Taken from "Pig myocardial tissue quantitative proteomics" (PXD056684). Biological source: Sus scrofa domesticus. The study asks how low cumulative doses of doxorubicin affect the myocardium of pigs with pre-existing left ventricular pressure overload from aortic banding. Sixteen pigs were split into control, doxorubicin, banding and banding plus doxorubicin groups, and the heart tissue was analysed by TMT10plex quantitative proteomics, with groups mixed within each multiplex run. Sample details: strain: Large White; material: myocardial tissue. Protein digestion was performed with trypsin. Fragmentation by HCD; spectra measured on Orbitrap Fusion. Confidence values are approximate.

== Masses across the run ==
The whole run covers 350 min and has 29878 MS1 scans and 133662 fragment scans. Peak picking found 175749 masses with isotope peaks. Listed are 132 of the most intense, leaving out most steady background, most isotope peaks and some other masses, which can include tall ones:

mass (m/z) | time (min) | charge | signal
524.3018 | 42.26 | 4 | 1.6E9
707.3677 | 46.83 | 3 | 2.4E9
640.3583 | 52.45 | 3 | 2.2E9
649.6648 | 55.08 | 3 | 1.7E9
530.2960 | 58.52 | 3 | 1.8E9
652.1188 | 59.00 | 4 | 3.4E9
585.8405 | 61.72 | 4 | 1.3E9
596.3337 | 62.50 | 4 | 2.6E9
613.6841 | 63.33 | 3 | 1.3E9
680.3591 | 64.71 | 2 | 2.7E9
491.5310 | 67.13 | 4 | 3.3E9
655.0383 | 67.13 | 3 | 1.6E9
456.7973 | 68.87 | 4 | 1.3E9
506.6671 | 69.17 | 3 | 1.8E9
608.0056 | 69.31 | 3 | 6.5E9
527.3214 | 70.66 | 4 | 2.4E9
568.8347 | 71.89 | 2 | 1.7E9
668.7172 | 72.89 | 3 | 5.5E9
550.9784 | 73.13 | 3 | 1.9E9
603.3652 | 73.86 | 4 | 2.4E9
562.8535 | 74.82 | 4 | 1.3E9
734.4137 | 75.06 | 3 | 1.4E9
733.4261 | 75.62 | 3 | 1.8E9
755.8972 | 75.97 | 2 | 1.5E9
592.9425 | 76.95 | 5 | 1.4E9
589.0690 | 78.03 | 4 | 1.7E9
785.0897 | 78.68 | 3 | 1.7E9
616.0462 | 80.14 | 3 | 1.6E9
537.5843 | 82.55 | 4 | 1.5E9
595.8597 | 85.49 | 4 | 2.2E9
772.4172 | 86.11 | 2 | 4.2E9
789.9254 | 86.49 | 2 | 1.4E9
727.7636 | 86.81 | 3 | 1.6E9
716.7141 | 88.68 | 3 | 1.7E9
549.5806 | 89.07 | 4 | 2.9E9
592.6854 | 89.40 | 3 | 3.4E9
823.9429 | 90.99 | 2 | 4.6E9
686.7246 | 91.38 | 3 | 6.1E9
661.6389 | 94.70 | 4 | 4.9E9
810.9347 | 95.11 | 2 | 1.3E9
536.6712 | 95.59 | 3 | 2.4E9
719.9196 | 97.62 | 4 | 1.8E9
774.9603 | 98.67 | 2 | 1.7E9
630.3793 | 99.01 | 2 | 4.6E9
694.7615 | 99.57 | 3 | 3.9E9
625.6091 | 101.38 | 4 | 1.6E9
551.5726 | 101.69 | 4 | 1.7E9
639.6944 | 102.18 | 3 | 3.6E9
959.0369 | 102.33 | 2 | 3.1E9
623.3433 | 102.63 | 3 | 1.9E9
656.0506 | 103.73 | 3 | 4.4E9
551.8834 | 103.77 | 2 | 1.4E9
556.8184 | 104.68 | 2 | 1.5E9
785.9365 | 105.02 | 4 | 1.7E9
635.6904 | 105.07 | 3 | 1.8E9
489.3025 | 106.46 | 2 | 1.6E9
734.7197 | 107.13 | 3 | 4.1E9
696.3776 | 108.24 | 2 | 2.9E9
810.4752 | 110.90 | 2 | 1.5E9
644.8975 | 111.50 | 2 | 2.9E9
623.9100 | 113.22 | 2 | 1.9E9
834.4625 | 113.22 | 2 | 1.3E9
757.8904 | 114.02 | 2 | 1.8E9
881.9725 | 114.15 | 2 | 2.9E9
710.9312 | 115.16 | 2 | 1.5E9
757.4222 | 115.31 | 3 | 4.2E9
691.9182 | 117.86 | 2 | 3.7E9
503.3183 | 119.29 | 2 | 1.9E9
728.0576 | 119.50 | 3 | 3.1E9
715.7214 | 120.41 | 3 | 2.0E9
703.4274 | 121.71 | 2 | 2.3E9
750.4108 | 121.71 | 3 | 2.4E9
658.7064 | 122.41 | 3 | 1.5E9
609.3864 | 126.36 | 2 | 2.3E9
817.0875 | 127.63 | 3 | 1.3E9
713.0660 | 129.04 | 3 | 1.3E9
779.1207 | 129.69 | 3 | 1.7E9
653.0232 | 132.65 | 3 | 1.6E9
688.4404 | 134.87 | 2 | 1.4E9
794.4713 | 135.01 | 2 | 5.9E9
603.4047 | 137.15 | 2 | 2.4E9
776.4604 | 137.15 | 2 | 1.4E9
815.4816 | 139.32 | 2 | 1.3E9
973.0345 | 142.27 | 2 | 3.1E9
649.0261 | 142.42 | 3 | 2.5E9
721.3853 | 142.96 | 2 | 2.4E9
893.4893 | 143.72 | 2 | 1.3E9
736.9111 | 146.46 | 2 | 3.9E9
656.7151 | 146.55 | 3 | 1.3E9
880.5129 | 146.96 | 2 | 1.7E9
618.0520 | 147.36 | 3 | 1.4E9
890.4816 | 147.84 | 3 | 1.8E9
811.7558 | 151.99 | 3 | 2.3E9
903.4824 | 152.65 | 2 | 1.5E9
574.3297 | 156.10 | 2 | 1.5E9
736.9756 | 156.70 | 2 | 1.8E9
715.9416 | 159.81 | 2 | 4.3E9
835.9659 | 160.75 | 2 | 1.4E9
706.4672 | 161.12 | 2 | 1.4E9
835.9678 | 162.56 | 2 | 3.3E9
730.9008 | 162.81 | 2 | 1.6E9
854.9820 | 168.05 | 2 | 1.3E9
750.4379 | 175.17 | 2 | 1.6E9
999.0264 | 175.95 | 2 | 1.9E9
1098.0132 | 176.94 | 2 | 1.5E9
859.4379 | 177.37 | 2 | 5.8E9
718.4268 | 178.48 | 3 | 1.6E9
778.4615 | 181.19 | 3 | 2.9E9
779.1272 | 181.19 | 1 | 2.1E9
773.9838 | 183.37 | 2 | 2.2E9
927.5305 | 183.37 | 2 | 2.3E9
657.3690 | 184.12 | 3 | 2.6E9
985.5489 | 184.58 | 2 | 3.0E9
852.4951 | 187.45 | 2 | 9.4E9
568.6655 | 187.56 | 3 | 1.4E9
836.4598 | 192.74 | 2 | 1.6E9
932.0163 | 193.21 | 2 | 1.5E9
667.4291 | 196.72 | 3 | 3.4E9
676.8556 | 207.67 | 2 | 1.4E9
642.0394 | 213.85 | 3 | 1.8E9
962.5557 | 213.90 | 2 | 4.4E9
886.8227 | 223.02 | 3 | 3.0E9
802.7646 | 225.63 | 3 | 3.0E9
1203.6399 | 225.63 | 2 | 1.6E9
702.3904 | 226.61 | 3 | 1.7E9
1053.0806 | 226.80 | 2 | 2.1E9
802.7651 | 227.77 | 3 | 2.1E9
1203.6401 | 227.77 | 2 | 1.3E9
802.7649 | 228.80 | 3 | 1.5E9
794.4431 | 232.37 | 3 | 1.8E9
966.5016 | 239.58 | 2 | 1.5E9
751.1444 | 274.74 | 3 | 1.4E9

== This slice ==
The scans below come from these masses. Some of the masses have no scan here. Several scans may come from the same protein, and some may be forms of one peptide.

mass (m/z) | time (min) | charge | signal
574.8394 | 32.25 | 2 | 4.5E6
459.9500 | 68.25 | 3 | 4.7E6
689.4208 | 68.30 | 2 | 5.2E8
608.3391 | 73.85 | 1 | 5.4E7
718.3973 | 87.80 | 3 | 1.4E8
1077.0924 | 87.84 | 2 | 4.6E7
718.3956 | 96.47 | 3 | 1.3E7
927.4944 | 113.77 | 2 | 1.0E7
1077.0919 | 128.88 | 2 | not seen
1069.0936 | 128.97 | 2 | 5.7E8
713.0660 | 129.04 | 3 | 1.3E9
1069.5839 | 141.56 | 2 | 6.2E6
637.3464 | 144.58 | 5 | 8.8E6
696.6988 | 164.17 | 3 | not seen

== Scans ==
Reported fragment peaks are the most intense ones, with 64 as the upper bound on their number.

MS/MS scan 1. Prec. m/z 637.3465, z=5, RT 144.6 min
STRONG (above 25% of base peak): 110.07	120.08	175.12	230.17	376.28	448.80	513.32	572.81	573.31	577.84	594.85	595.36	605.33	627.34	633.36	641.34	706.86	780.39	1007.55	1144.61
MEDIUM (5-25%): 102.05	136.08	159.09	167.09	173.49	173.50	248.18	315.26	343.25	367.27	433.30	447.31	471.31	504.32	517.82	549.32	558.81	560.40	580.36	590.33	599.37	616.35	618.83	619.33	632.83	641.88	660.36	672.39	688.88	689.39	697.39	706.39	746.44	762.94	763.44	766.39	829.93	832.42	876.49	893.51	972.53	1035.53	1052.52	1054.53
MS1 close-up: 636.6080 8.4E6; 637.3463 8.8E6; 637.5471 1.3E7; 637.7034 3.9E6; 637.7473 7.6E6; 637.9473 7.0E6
Assigned peaks:
- y1 +K[TMT6plex], 376.28
- y2++ +K[TMT6plex], 367.27
- y3++ +Y, 448.80
- y4++ +E, 513.32
- y5++ +E, 577.84
- y7++ +EQ, 706.39
- y8++ +L, 762.94
- b1 +[TMT6plex]-L, 343.25
- b2 +Q, 471.31
- b3 +Q, 599.37
- b4 +F, 746.44
- b5 +F, 893.51
- b6 +N, 1007.55
- b7 +H, 1144.61
- b7++, 572.81
- b8++ +H, 641.34
- b9++ +M, 706.86
- b10++ +F, 780.39
- b11++ +V, 829.93
- y4-H2O++, 504.32
- y6-NH3++, 633.36
- y7-H2O++, 697.39
- b5-NH3, 876.49
- b8-NH3++, 632.83
- a1, 315.26
- immonium E, 102.05
- immonium H, 110.07
- immonium F, 120.08
- immonium Y, 136.08
- whole tag, 230.17
- b7++ 13C, 573.31
- y8++ 13C, 763.44
Assignment: [TMT6plex]-LQQFFNHHMFVLEQEEYK[TMT6plex]K[TMT6plex] (confidence 0.99)
Protein: Myosin-7 (MYH7, P79293) (or a close relative)

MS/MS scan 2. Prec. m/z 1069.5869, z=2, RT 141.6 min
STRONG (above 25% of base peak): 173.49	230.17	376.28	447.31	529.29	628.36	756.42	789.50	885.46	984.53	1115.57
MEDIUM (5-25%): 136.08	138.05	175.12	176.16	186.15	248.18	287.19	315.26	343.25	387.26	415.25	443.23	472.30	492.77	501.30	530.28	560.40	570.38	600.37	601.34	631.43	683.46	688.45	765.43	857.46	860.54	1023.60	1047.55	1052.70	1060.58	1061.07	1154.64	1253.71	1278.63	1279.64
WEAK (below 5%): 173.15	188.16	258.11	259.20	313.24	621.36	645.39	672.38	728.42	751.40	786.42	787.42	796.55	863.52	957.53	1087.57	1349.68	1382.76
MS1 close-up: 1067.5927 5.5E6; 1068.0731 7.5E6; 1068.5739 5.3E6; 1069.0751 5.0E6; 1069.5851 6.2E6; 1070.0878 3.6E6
Assigned peaks:
- y1 +K[TMT6plex], 376.28
- y2 +A, 447.31
- y3 +L, 560.40
- y4 +A, 631.43
- y5 +G, 688.45
- y6 +T, 789.50
- y7 +A, 860.54
- y8 +Y, 1023.60
- y9 +M, 1154.64
- y10 +V, 1253.71
- y11 +Q[Deamidated], 1382.76
- b1 +[TMT6plex]-G, 287.19
- b2 +Q, 415.25
- b3 +N, 529.29
- b4 +V, 628.36
- b5 +Q, 756.42
- b6 +Q[Deamidated], 885.46
- b7 +V, 984.53
- b8 +M, 1115.57
- b9 +Y, 1278.63
- b10 +A, 1349.68
- a1, 259.20
- a2, 387.26
- a3, 501.30
- a4, 600.37
- a5, 728.42
- a6, 857.46
- a8, 1087.57
- precursor-H2O++, 1060.58
- precursor-NH3++, 1061.07
- internal-QQ[Deamidated], 258.11
- immonium Y, 136.08
- whole tag, 230.17
- b9 13C, 1279.64
Assignment: [TMT6plex]-GQNVQQ[Deamidated]VMYATGALAK[TMT6plex] (confidence 0.99)
Protein: Myosin-7 (MYH7, P79293)

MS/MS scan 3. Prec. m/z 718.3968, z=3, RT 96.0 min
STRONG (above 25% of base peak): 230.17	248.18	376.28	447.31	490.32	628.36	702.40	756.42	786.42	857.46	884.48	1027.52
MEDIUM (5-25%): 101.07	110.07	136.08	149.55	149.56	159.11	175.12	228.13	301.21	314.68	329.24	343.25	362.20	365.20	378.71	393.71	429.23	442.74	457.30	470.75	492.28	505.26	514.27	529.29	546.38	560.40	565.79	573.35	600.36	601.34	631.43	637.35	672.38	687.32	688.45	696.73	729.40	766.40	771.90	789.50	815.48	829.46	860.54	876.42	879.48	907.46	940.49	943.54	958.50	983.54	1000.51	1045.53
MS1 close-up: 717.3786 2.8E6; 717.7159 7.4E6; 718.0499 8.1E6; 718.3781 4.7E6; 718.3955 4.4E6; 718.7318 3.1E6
Against scan 2, the neutral mass is about 15.01 Da heavier. The peaks in common include that scan's b5, y1, y2, y3, y4, y5, y6 and y7.
Assigned peaks:
- y1 +K[TMT6plex], 376.28
- y2 +A, 447.31
- y3 +L, 560.40
- y4 +A, 631.43
- y5 +G, 688.45
- y6 +T, 789.50
- y7 +A, 860.54
- b3 +[TMT6plex]-GQN, 529.29
- b4 +V, 628.36
- b5 +Q, 756.42
- b6 +Q, 884.48
- b7 +V, 983.54
- a4, 600.36
- immonium Q, 101.07
- immonium Y, 136.08
- whole tag, 230.17
Assignment: [TMT6plex]-GQNVQQVM[Oxidation]YATGALAK[TMT6plex] (confidence 0.99)
Protein: Myosin-7 (MYH7, P79293)
Probably mixed in: [TMT6plex]-LEEAGGATSVQIEM[Oxidation]NK[TMT6plex], 3+, precursor 717.72. Ions: y2 490.32, b3 601.34, y3 637.35, b4 672.38, b5 729.40, y4 766.40, b6 786.42, b7 857.46, y5 879.48, b8 958.50, b9 1045.53

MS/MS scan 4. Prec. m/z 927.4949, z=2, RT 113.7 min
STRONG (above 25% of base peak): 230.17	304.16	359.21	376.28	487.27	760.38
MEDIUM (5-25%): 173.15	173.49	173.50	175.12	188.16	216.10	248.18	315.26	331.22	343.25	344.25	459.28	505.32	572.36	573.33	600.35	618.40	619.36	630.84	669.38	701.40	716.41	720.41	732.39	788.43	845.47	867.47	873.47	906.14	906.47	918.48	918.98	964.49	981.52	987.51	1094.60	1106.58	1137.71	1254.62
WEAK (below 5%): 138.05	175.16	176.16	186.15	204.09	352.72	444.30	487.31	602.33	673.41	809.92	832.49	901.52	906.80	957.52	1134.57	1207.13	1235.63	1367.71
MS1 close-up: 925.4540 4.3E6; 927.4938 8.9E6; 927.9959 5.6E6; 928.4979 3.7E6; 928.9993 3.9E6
Assigned peaks:
- y1 +K[TMT6plex], 376.28
- y2 +E, 505.32
- y3 +N, 619.36
- y4 +T, 720.41
- y5 +F, 867.47
- y6 +N, 981.52
- y7 +I, 1094.60
- y8 +C[Carbamidomethyl], 1254.62
- y9 +L, 1367.71
- b1 +[TMT6plex]-E, 359.21
- b2 +Q, 487.27
- b3 +L, 600.35
- b4 +C[Carbamidomethyl], 760.38
- b5 +I, 873.47
- b6 +N, 987.51
- b7 +F, 1134.57
- b8 +T, 1235.63
- y2-H2O, 487.31
- y3-NH3, 602.33
- y6-NH3, 964.49
- a1, 331.22
- a2, 459.28
- a3, 572.36
- a4, 732.39
- a5, 845.47
- a7, 1106.58
- precursor-H2O++, 918.48
- precursor-NH3++, 918.98
- internal-TN, 216.10
- whole tag, 230.17
Assignment: [TMT6plex]-EQLC[Carbamidomethyl]INFTNEK[TMT6plex] (confidence 0.50); else [TMT6plex]-EQIC[Carbamidomethyl]INFTNEK[TMT6plex] (confidence 0.50)
I/L variants: identical fragment masses.
Protein: Myosin-7 (MYH7, P79293) (or a close relative)

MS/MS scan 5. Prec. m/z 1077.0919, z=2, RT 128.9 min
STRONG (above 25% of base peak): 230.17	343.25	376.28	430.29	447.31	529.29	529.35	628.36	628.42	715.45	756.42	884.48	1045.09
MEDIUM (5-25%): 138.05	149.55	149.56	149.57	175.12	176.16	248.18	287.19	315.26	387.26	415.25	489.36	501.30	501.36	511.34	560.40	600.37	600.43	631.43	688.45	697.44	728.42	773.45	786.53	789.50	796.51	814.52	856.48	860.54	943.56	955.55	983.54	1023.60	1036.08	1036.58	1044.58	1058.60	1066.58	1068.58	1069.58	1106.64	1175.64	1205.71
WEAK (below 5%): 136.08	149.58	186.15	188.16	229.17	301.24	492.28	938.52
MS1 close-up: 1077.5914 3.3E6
Same neutral mass as scan 3, in a different charge state, but 33 min later. Recurring here: that scan's b7, y1, y2, y3, y4, y5, y6 and y7.
Assigned peaks:
- y1 +K[TMT6plex], 376.28
- y2 +A, 447.31
- y3 +L, 560.40
- y4 +A, 631.43
- y5 +G, 688.45
- y6 +T, 789.50
- y7 +A, 860.54
- y8 +Y, 1023.60
- b1 +[TMT6plex]-G, 287.19
- b2 +Q, 415.25
- b3 +N, 529.29
- b4 +V, 628.36
- b5 +Q, 756.42
- b6 +Q, 884.48
- b7 +V, 983.54
- y2-NH3, 430.29
- y9-CH4SO, 1106.64
- y10-CH4SO, 1205.71
- b8-CH4SO, 1066.58
- a2, 387.26
- a3, 501.30
- a4, 600.37
- a5, 728.42
- a6, 856.48
- a7, 955.55
- precursor-CH4SO++, 1045.09
- precursor-NH3++, 1068.58
- immonium Y, 136.08
- whole tag, 230.17
Assignment: [TMT6plex]-GQNVQQVM[Oxidation]YATGALAK[TMT6plex] (confidence 0.99)
Protein: Myosin-7 (MYH7, P79293)

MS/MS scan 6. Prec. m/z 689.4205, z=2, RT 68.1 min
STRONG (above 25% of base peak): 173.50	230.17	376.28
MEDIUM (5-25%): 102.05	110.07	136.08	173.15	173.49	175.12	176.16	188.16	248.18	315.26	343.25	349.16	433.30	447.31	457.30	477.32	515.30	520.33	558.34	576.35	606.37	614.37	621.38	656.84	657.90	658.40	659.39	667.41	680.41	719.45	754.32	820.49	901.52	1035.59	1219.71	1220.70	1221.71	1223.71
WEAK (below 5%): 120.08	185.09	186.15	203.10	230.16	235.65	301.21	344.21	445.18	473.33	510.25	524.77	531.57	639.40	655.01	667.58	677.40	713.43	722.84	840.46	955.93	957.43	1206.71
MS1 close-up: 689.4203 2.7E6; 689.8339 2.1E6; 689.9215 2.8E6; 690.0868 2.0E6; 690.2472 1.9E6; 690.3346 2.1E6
Assigned peaks:
- y1 +K[TMT6plex], 376.28
- y2 +T, 477.32
- y3 +E, 606.37
- y4 +L, 719.45
- y5 +T, 820.49
- y7 +NT, 1035.59
- b1 +[TMT6plex]-I, 343.25
- b2 +N, 457.30
- b3 +T, 558.34
- b4 +T, 659.39
- b6 +LE, 901.52
- a1, 315.26
- precursor-H2O++, 680.41
- immonium E, 102.05
- whole tag, 230.17
Assignment: [TMT6plex]-INTTLETK[TMT6plex] (confidence 0.99)
Protein: Myosin-7 (MYH7, P79293)

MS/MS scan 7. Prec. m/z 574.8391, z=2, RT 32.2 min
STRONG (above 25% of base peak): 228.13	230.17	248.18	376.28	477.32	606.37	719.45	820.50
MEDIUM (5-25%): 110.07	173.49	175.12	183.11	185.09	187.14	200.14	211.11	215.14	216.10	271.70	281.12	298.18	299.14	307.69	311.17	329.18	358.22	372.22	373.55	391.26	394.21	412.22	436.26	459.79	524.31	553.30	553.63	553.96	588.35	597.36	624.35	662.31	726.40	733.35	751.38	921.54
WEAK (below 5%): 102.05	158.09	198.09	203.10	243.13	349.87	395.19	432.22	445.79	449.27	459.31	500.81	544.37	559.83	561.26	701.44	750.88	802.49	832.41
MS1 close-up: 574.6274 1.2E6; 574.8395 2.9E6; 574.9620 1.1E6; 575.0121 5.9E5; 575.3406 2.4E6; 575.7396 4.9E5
Compared with scan 6, the neutral mass is about 229.16 Da lighter. Recurring here: that scan's y1, y2, y3, y4 and y5. Shifted by that mass: scan 6's b2 to 228.13, b3 to 329.18.
Assigned peaks:
- y1 +K[TMT6plex], 376.28
- y2 +T, 477.32
- y3 +E, 606.37
- y4 +L, 719.45
- y5 +T, 820.50
- y6 +T, 921.54
- b2 +IN, 228.13
- b3 +T, 329.18
- y2-H2O, 459.31
- y3-H2O, 588.35
- y4-H2O, 701.44
- y5-H2O, 802.49
- b2-NH3, 211.11
- b3-H2O, 311.17
- b4-H2O, 412.22
- a2, 200.14
- internal-TT-H2O, 185.09
- internal-TL-CO, 187.14
- internal-NT-H2O, 198.09
- internal-TT, 203.10
- internal-TL, 215.14
- internal-NT, 216.10
- internal-LE, 243.13
- immonium E, 102.05
- whole tag, 230.17
Assignment: INTTLETK[TMT6plex] (confidence 0.99)
Protein: Myosin-7 (MYH7, P79293)

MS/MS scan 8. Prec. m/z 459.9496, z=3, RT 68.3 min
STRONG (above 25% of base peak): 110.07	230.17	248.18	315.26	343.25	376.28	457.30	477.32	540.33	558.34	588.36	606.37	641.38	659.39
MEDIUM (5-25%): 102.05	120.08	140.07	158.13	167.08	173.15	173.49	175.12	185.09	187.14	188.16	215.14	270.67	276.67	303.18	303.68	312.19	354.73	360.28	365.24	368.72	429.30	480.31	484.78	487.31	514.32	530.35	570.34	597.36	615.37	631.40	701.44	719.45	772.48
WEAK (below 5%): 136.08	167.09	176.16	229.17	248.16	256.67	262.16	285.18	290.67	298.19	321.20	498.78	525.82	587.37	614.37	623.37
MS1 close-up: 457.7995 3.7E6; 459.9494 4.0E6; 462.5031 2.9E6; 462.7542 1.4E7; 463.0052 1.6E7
Same neutral mass as scan 6, in a different charge state and at about the same time. Shared peaks include scan 6's b1, b2, b3, b4, y1, y2, y3 and y4.
Assigned peaks:
- y1 +K[TMT6plex], 376.28
- y2 +T, 477.32
- y3 +E, 606.37
- y4 +L, 719.45
- b1 +[TMT6plex]-I, 343.25
- b2 +N, 457.30
- b3 +T, 558.34
- b4 +T, 659.39
- b5 +L, 772.48
- y3-H2O, 588.36
- y4-H2O, 701.44
- b3-H2O, 540.33
- b4-H2O, 641.38
- a1, 315.26
- a2, 429.30
- a3, 530.35
- a4, 631.40
- internal-TL-CO, 187.14
- internal-TL, 215.14
- immonium E, 102.05
- whole tag, 230.17
Assignment: [TMT6plex]-INTTLETK[TMT6plex] (confidence 0.99)
Protein: Myosin-7 (MYH7, P79293)

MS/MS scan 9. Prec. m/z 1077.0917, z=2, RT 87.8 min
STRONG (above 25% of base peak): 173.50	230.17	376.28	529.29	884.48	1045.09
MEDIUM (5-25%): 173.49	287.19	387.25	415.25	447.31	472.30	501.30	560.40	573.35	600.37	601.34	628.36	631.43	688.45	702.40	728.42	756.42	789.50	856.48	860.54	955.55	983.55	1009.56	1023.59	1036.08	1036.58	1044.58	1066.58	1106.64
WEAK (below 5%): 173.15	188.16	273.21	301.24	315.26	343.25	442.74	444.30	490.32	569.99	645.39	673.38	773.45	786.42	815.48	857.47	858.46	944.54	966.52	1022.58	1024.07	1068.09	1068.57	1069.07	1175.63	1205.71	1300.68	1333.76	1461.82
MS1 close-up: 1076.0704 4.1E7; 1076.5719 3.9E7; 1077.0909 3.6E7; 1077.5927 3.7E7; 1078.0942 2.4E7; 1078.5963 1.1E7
Same neutral mass as scan 3, at another charge, but 8 min earlier. The peaks in common include scan 3's b7, y1, y2, y3, y4, y5, y6 and y7.
Assigned peaks:
- y1 +K[TMT6plex], 376.28
- y2 +A, 447.31
- y3 +L, 560.40
- y4 +A, 631.43
- y5 +G, 688.45
- y6 +T, 789.50
- y7 +A, 860.54
- b1 +[TMT6plex]-G, 287.19
- b2 +Q, 415.25
- b3 +N, 529.29
- b4 +V, 628.36
- b5 +Q, 756.42
- b6 +Q, 884.48
- b7 +V, 983.55
- y9-CH4SO, 1106.64
- y10-CH4SO, 1205.71
- y11-CH4SO, 1333.76
- y12-CH4SO, 1461.82
- b7-NH3, 966.52
- b8-CH4SO, 1066.58
- b10-CH4SO, 1300.68
- a2, 387.25
- a3, 501.30
- a4, 600.37
- a5, 728.42
- a6, 856.48
- a7, 955.55
- precursor-CH4SO++, 1045.09
- precursor-H2O++, 1068.09
- precursor-NH3++, 1068.57
- whole tag, 230.17
- precursor-NH3++ 13C, 1069.07
Assignment: [TMT6plex]-GQNVQQVM[Oxidation]YATGALAK[TMT6plex] (confidence 0.99)
Protein: Myosin-7 (MYH7, P79293)

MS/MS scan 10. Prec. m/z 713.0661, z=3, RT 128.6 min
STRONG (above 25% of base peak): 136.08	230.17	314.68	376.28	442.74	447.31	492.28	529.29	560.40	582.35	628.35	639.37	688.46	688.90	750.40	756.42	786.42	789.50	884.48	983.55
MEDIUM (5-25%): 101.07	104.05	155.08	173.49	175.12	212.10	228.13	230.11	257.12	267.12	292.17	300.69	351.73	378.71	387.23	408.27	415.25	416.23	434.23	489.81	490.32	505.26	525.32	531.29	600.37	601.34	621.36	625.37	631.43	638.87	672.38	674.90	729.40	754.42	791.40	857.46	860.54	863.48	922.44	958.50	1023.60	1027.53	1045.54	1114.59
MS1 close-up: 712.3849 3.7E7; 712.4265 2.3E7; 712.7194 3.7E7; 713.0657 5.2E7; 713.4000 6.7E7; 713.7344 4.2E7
Relative to scan 2, this peptide measures about 0.98 Da lighter. The peaks in common include scan 2's y1, y2, y3, y4, y5, y6, y7 and y8. Shifted by that mass: scan 2's b6 to 884.48, b7 to 983.55, b8 to 1114.59.
Assigned peaks:
- y1 +K[TMT6plex], 376.28
- y2 +A, 447.31
- y3 +L, 560.40
- y4 +A, 631.43
- y5 +G, 688.46
- y6 +T, 789.50
- y7 +A, 860.54
- y8 +Y, 1023.60
- b2 +[TMT6plex]-GQ, 415.25
- b3 +N, 529.29
- b5 +VQ, 756.42
- b6 +Q, 884.48
- b7 +V, 983.55
- b8 +M, 1114.59
- internal-ATG-H2O, 212.10
- internal-VQ, 228.13
- internal-ATG, 230.11
- internal-QQ, 257.12
- immonium Q, 101.07
- immonium M, 104.05
- immonium Y, 136.08
- whole tag, 230.17
Assignment: [TMT6plex]-GQNVQQVMYATGALAK[TMT6plex] (confidence 0.99)
Protein: Myosin-7 (MYH7, P79293)
Probably mixed in: [TMT6plex]-LEEAGGATSVQIEMNK[TMT6plex], 3+, precursor 712.38. Ions: y2 490.32, b3 601.34, y3 621.36, b4 672.38, b5 729.40, y4 750.40, b6 786.42, b7 857.46, y5 863.48, b8 958.50, b9 1045.54

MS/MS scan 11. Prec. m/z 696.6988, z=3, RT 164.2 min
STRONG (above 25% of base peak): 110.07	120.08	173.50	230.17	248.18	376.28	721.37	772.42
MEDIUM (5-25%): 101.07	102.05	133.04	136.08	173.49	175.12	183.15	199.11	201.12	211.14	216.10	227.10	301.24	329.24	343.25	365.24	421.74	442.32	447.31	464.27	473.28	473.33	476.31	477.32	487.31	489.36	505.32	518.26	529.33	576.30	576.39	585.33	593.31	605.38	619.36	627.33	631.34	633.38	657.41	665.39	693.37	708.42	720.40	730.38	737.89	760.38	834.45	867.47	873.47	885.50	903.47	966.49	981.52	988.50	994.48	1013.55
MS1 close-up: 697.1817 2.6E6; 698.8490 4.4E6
Assigned peaks:
- y1 +K[TMT6plex], 376.28
- y2 +E, 505.32
- y3 +N, 619.36
- y4 +T, 720.40
- y5 +F, 867.47
- y6 +N, 981.52
- b2 +[TMT6plex]-SF, 464.27
- b3 +E, 593.31
- b4 +Q, 721.37
- b5 +L, 834.45
- b6 +C[Carbamidomethyl], 994.48
- y2-H2O, 487.31
- a4, 693.37
- a6, 966.49
- internal-FEQL, 518.26
- immonium Q, 101.07
- immonium E, 102.05
- immonium F, 120.08
- immonium C(cam), 133.04
- whole tag, 230.17
Assignment: [TMT6plex]-SFEQLC[Carbamidomethyl]INFTNEK[TMT6plex] (confidence 0.50); else [TMT6plex]-SFEQIC[Carbamidomethyl]INFTNEK[TMT6plex] (confidence 0.50)
I/L variants: identical fragment masses.
Protein: Myosin-7 (MYH7, P79293)

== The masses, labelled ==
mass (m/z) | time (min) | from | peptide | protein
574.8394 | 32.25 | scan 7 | INTTLETK[TMT6plex] | MYH7
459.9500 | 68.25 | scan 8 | [TMT6plex]-INTTLETK[TMT6plex] | MYH7
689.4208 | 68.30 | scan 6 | [TMT6plex]-INTTLETK[TMT6plex] | MYH7
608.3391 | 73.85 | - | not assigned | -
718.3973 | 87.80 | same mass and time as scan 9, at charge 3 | [TMT6plex]-GQNVQQVM[Oxidation]YATGALAK[TMT6plex] | MYH7
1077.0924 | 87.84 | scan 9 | [TMT6plex]-GQNVQQVM[Oxidation]YATGALAK[TMT6plex] | MYH7
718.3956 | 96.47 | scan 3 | [TMT6plex]-GQNVQQVM[Oxidation]YATGALAK[TMT6plex] | MYH7
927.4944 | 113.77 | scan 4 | [TMT6plex]-EQLC[Carbamidomethyl]INFTNEK[TMT6plex] (I or L uncertain) | MYH7 (or a close relative)
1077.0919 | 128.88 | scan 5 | [TMT6plex]-GQNVQQVM[Oxidation]YATGALAK[TMT6plex] | MYH7
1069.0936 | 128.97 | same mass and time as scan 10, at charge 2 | [TMT6plex]-GQNVQQVMYATGALAK[TMT6plex] | MYH7
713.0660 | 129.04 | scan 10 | [TMT6plex]-GQNVQQVMYATGALAK[TMT6plex] | MYH7
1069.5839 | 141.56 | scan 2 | [TMT6plex]-GQNVQQ[Deamidated]VMYATGALAK[TMT6plex] | MYH7
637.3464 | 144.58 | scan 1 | [TMT6plex]-LQQFFNHHMFVLEQEEYK[TMT6plex]K[TMT6plex] | MYH7 (or a close relative)
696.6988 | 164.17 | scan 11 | [TMT6plex]-SFEQLC[Carbamidomethyl]INFTNEK[TMT6plex] (I or L uncertain) | MYH7

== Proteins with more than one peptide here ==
- Scans 1, 2, 3, 4, 5, 6, 7, 8, 9, 10 and 11: 5 peptides of Myosin-7 (MYH7, P79293). These scans cover residues 414-429, 443-450 and 472-503 of its 1935 residues. 2 of the peptides could also come from a close relative.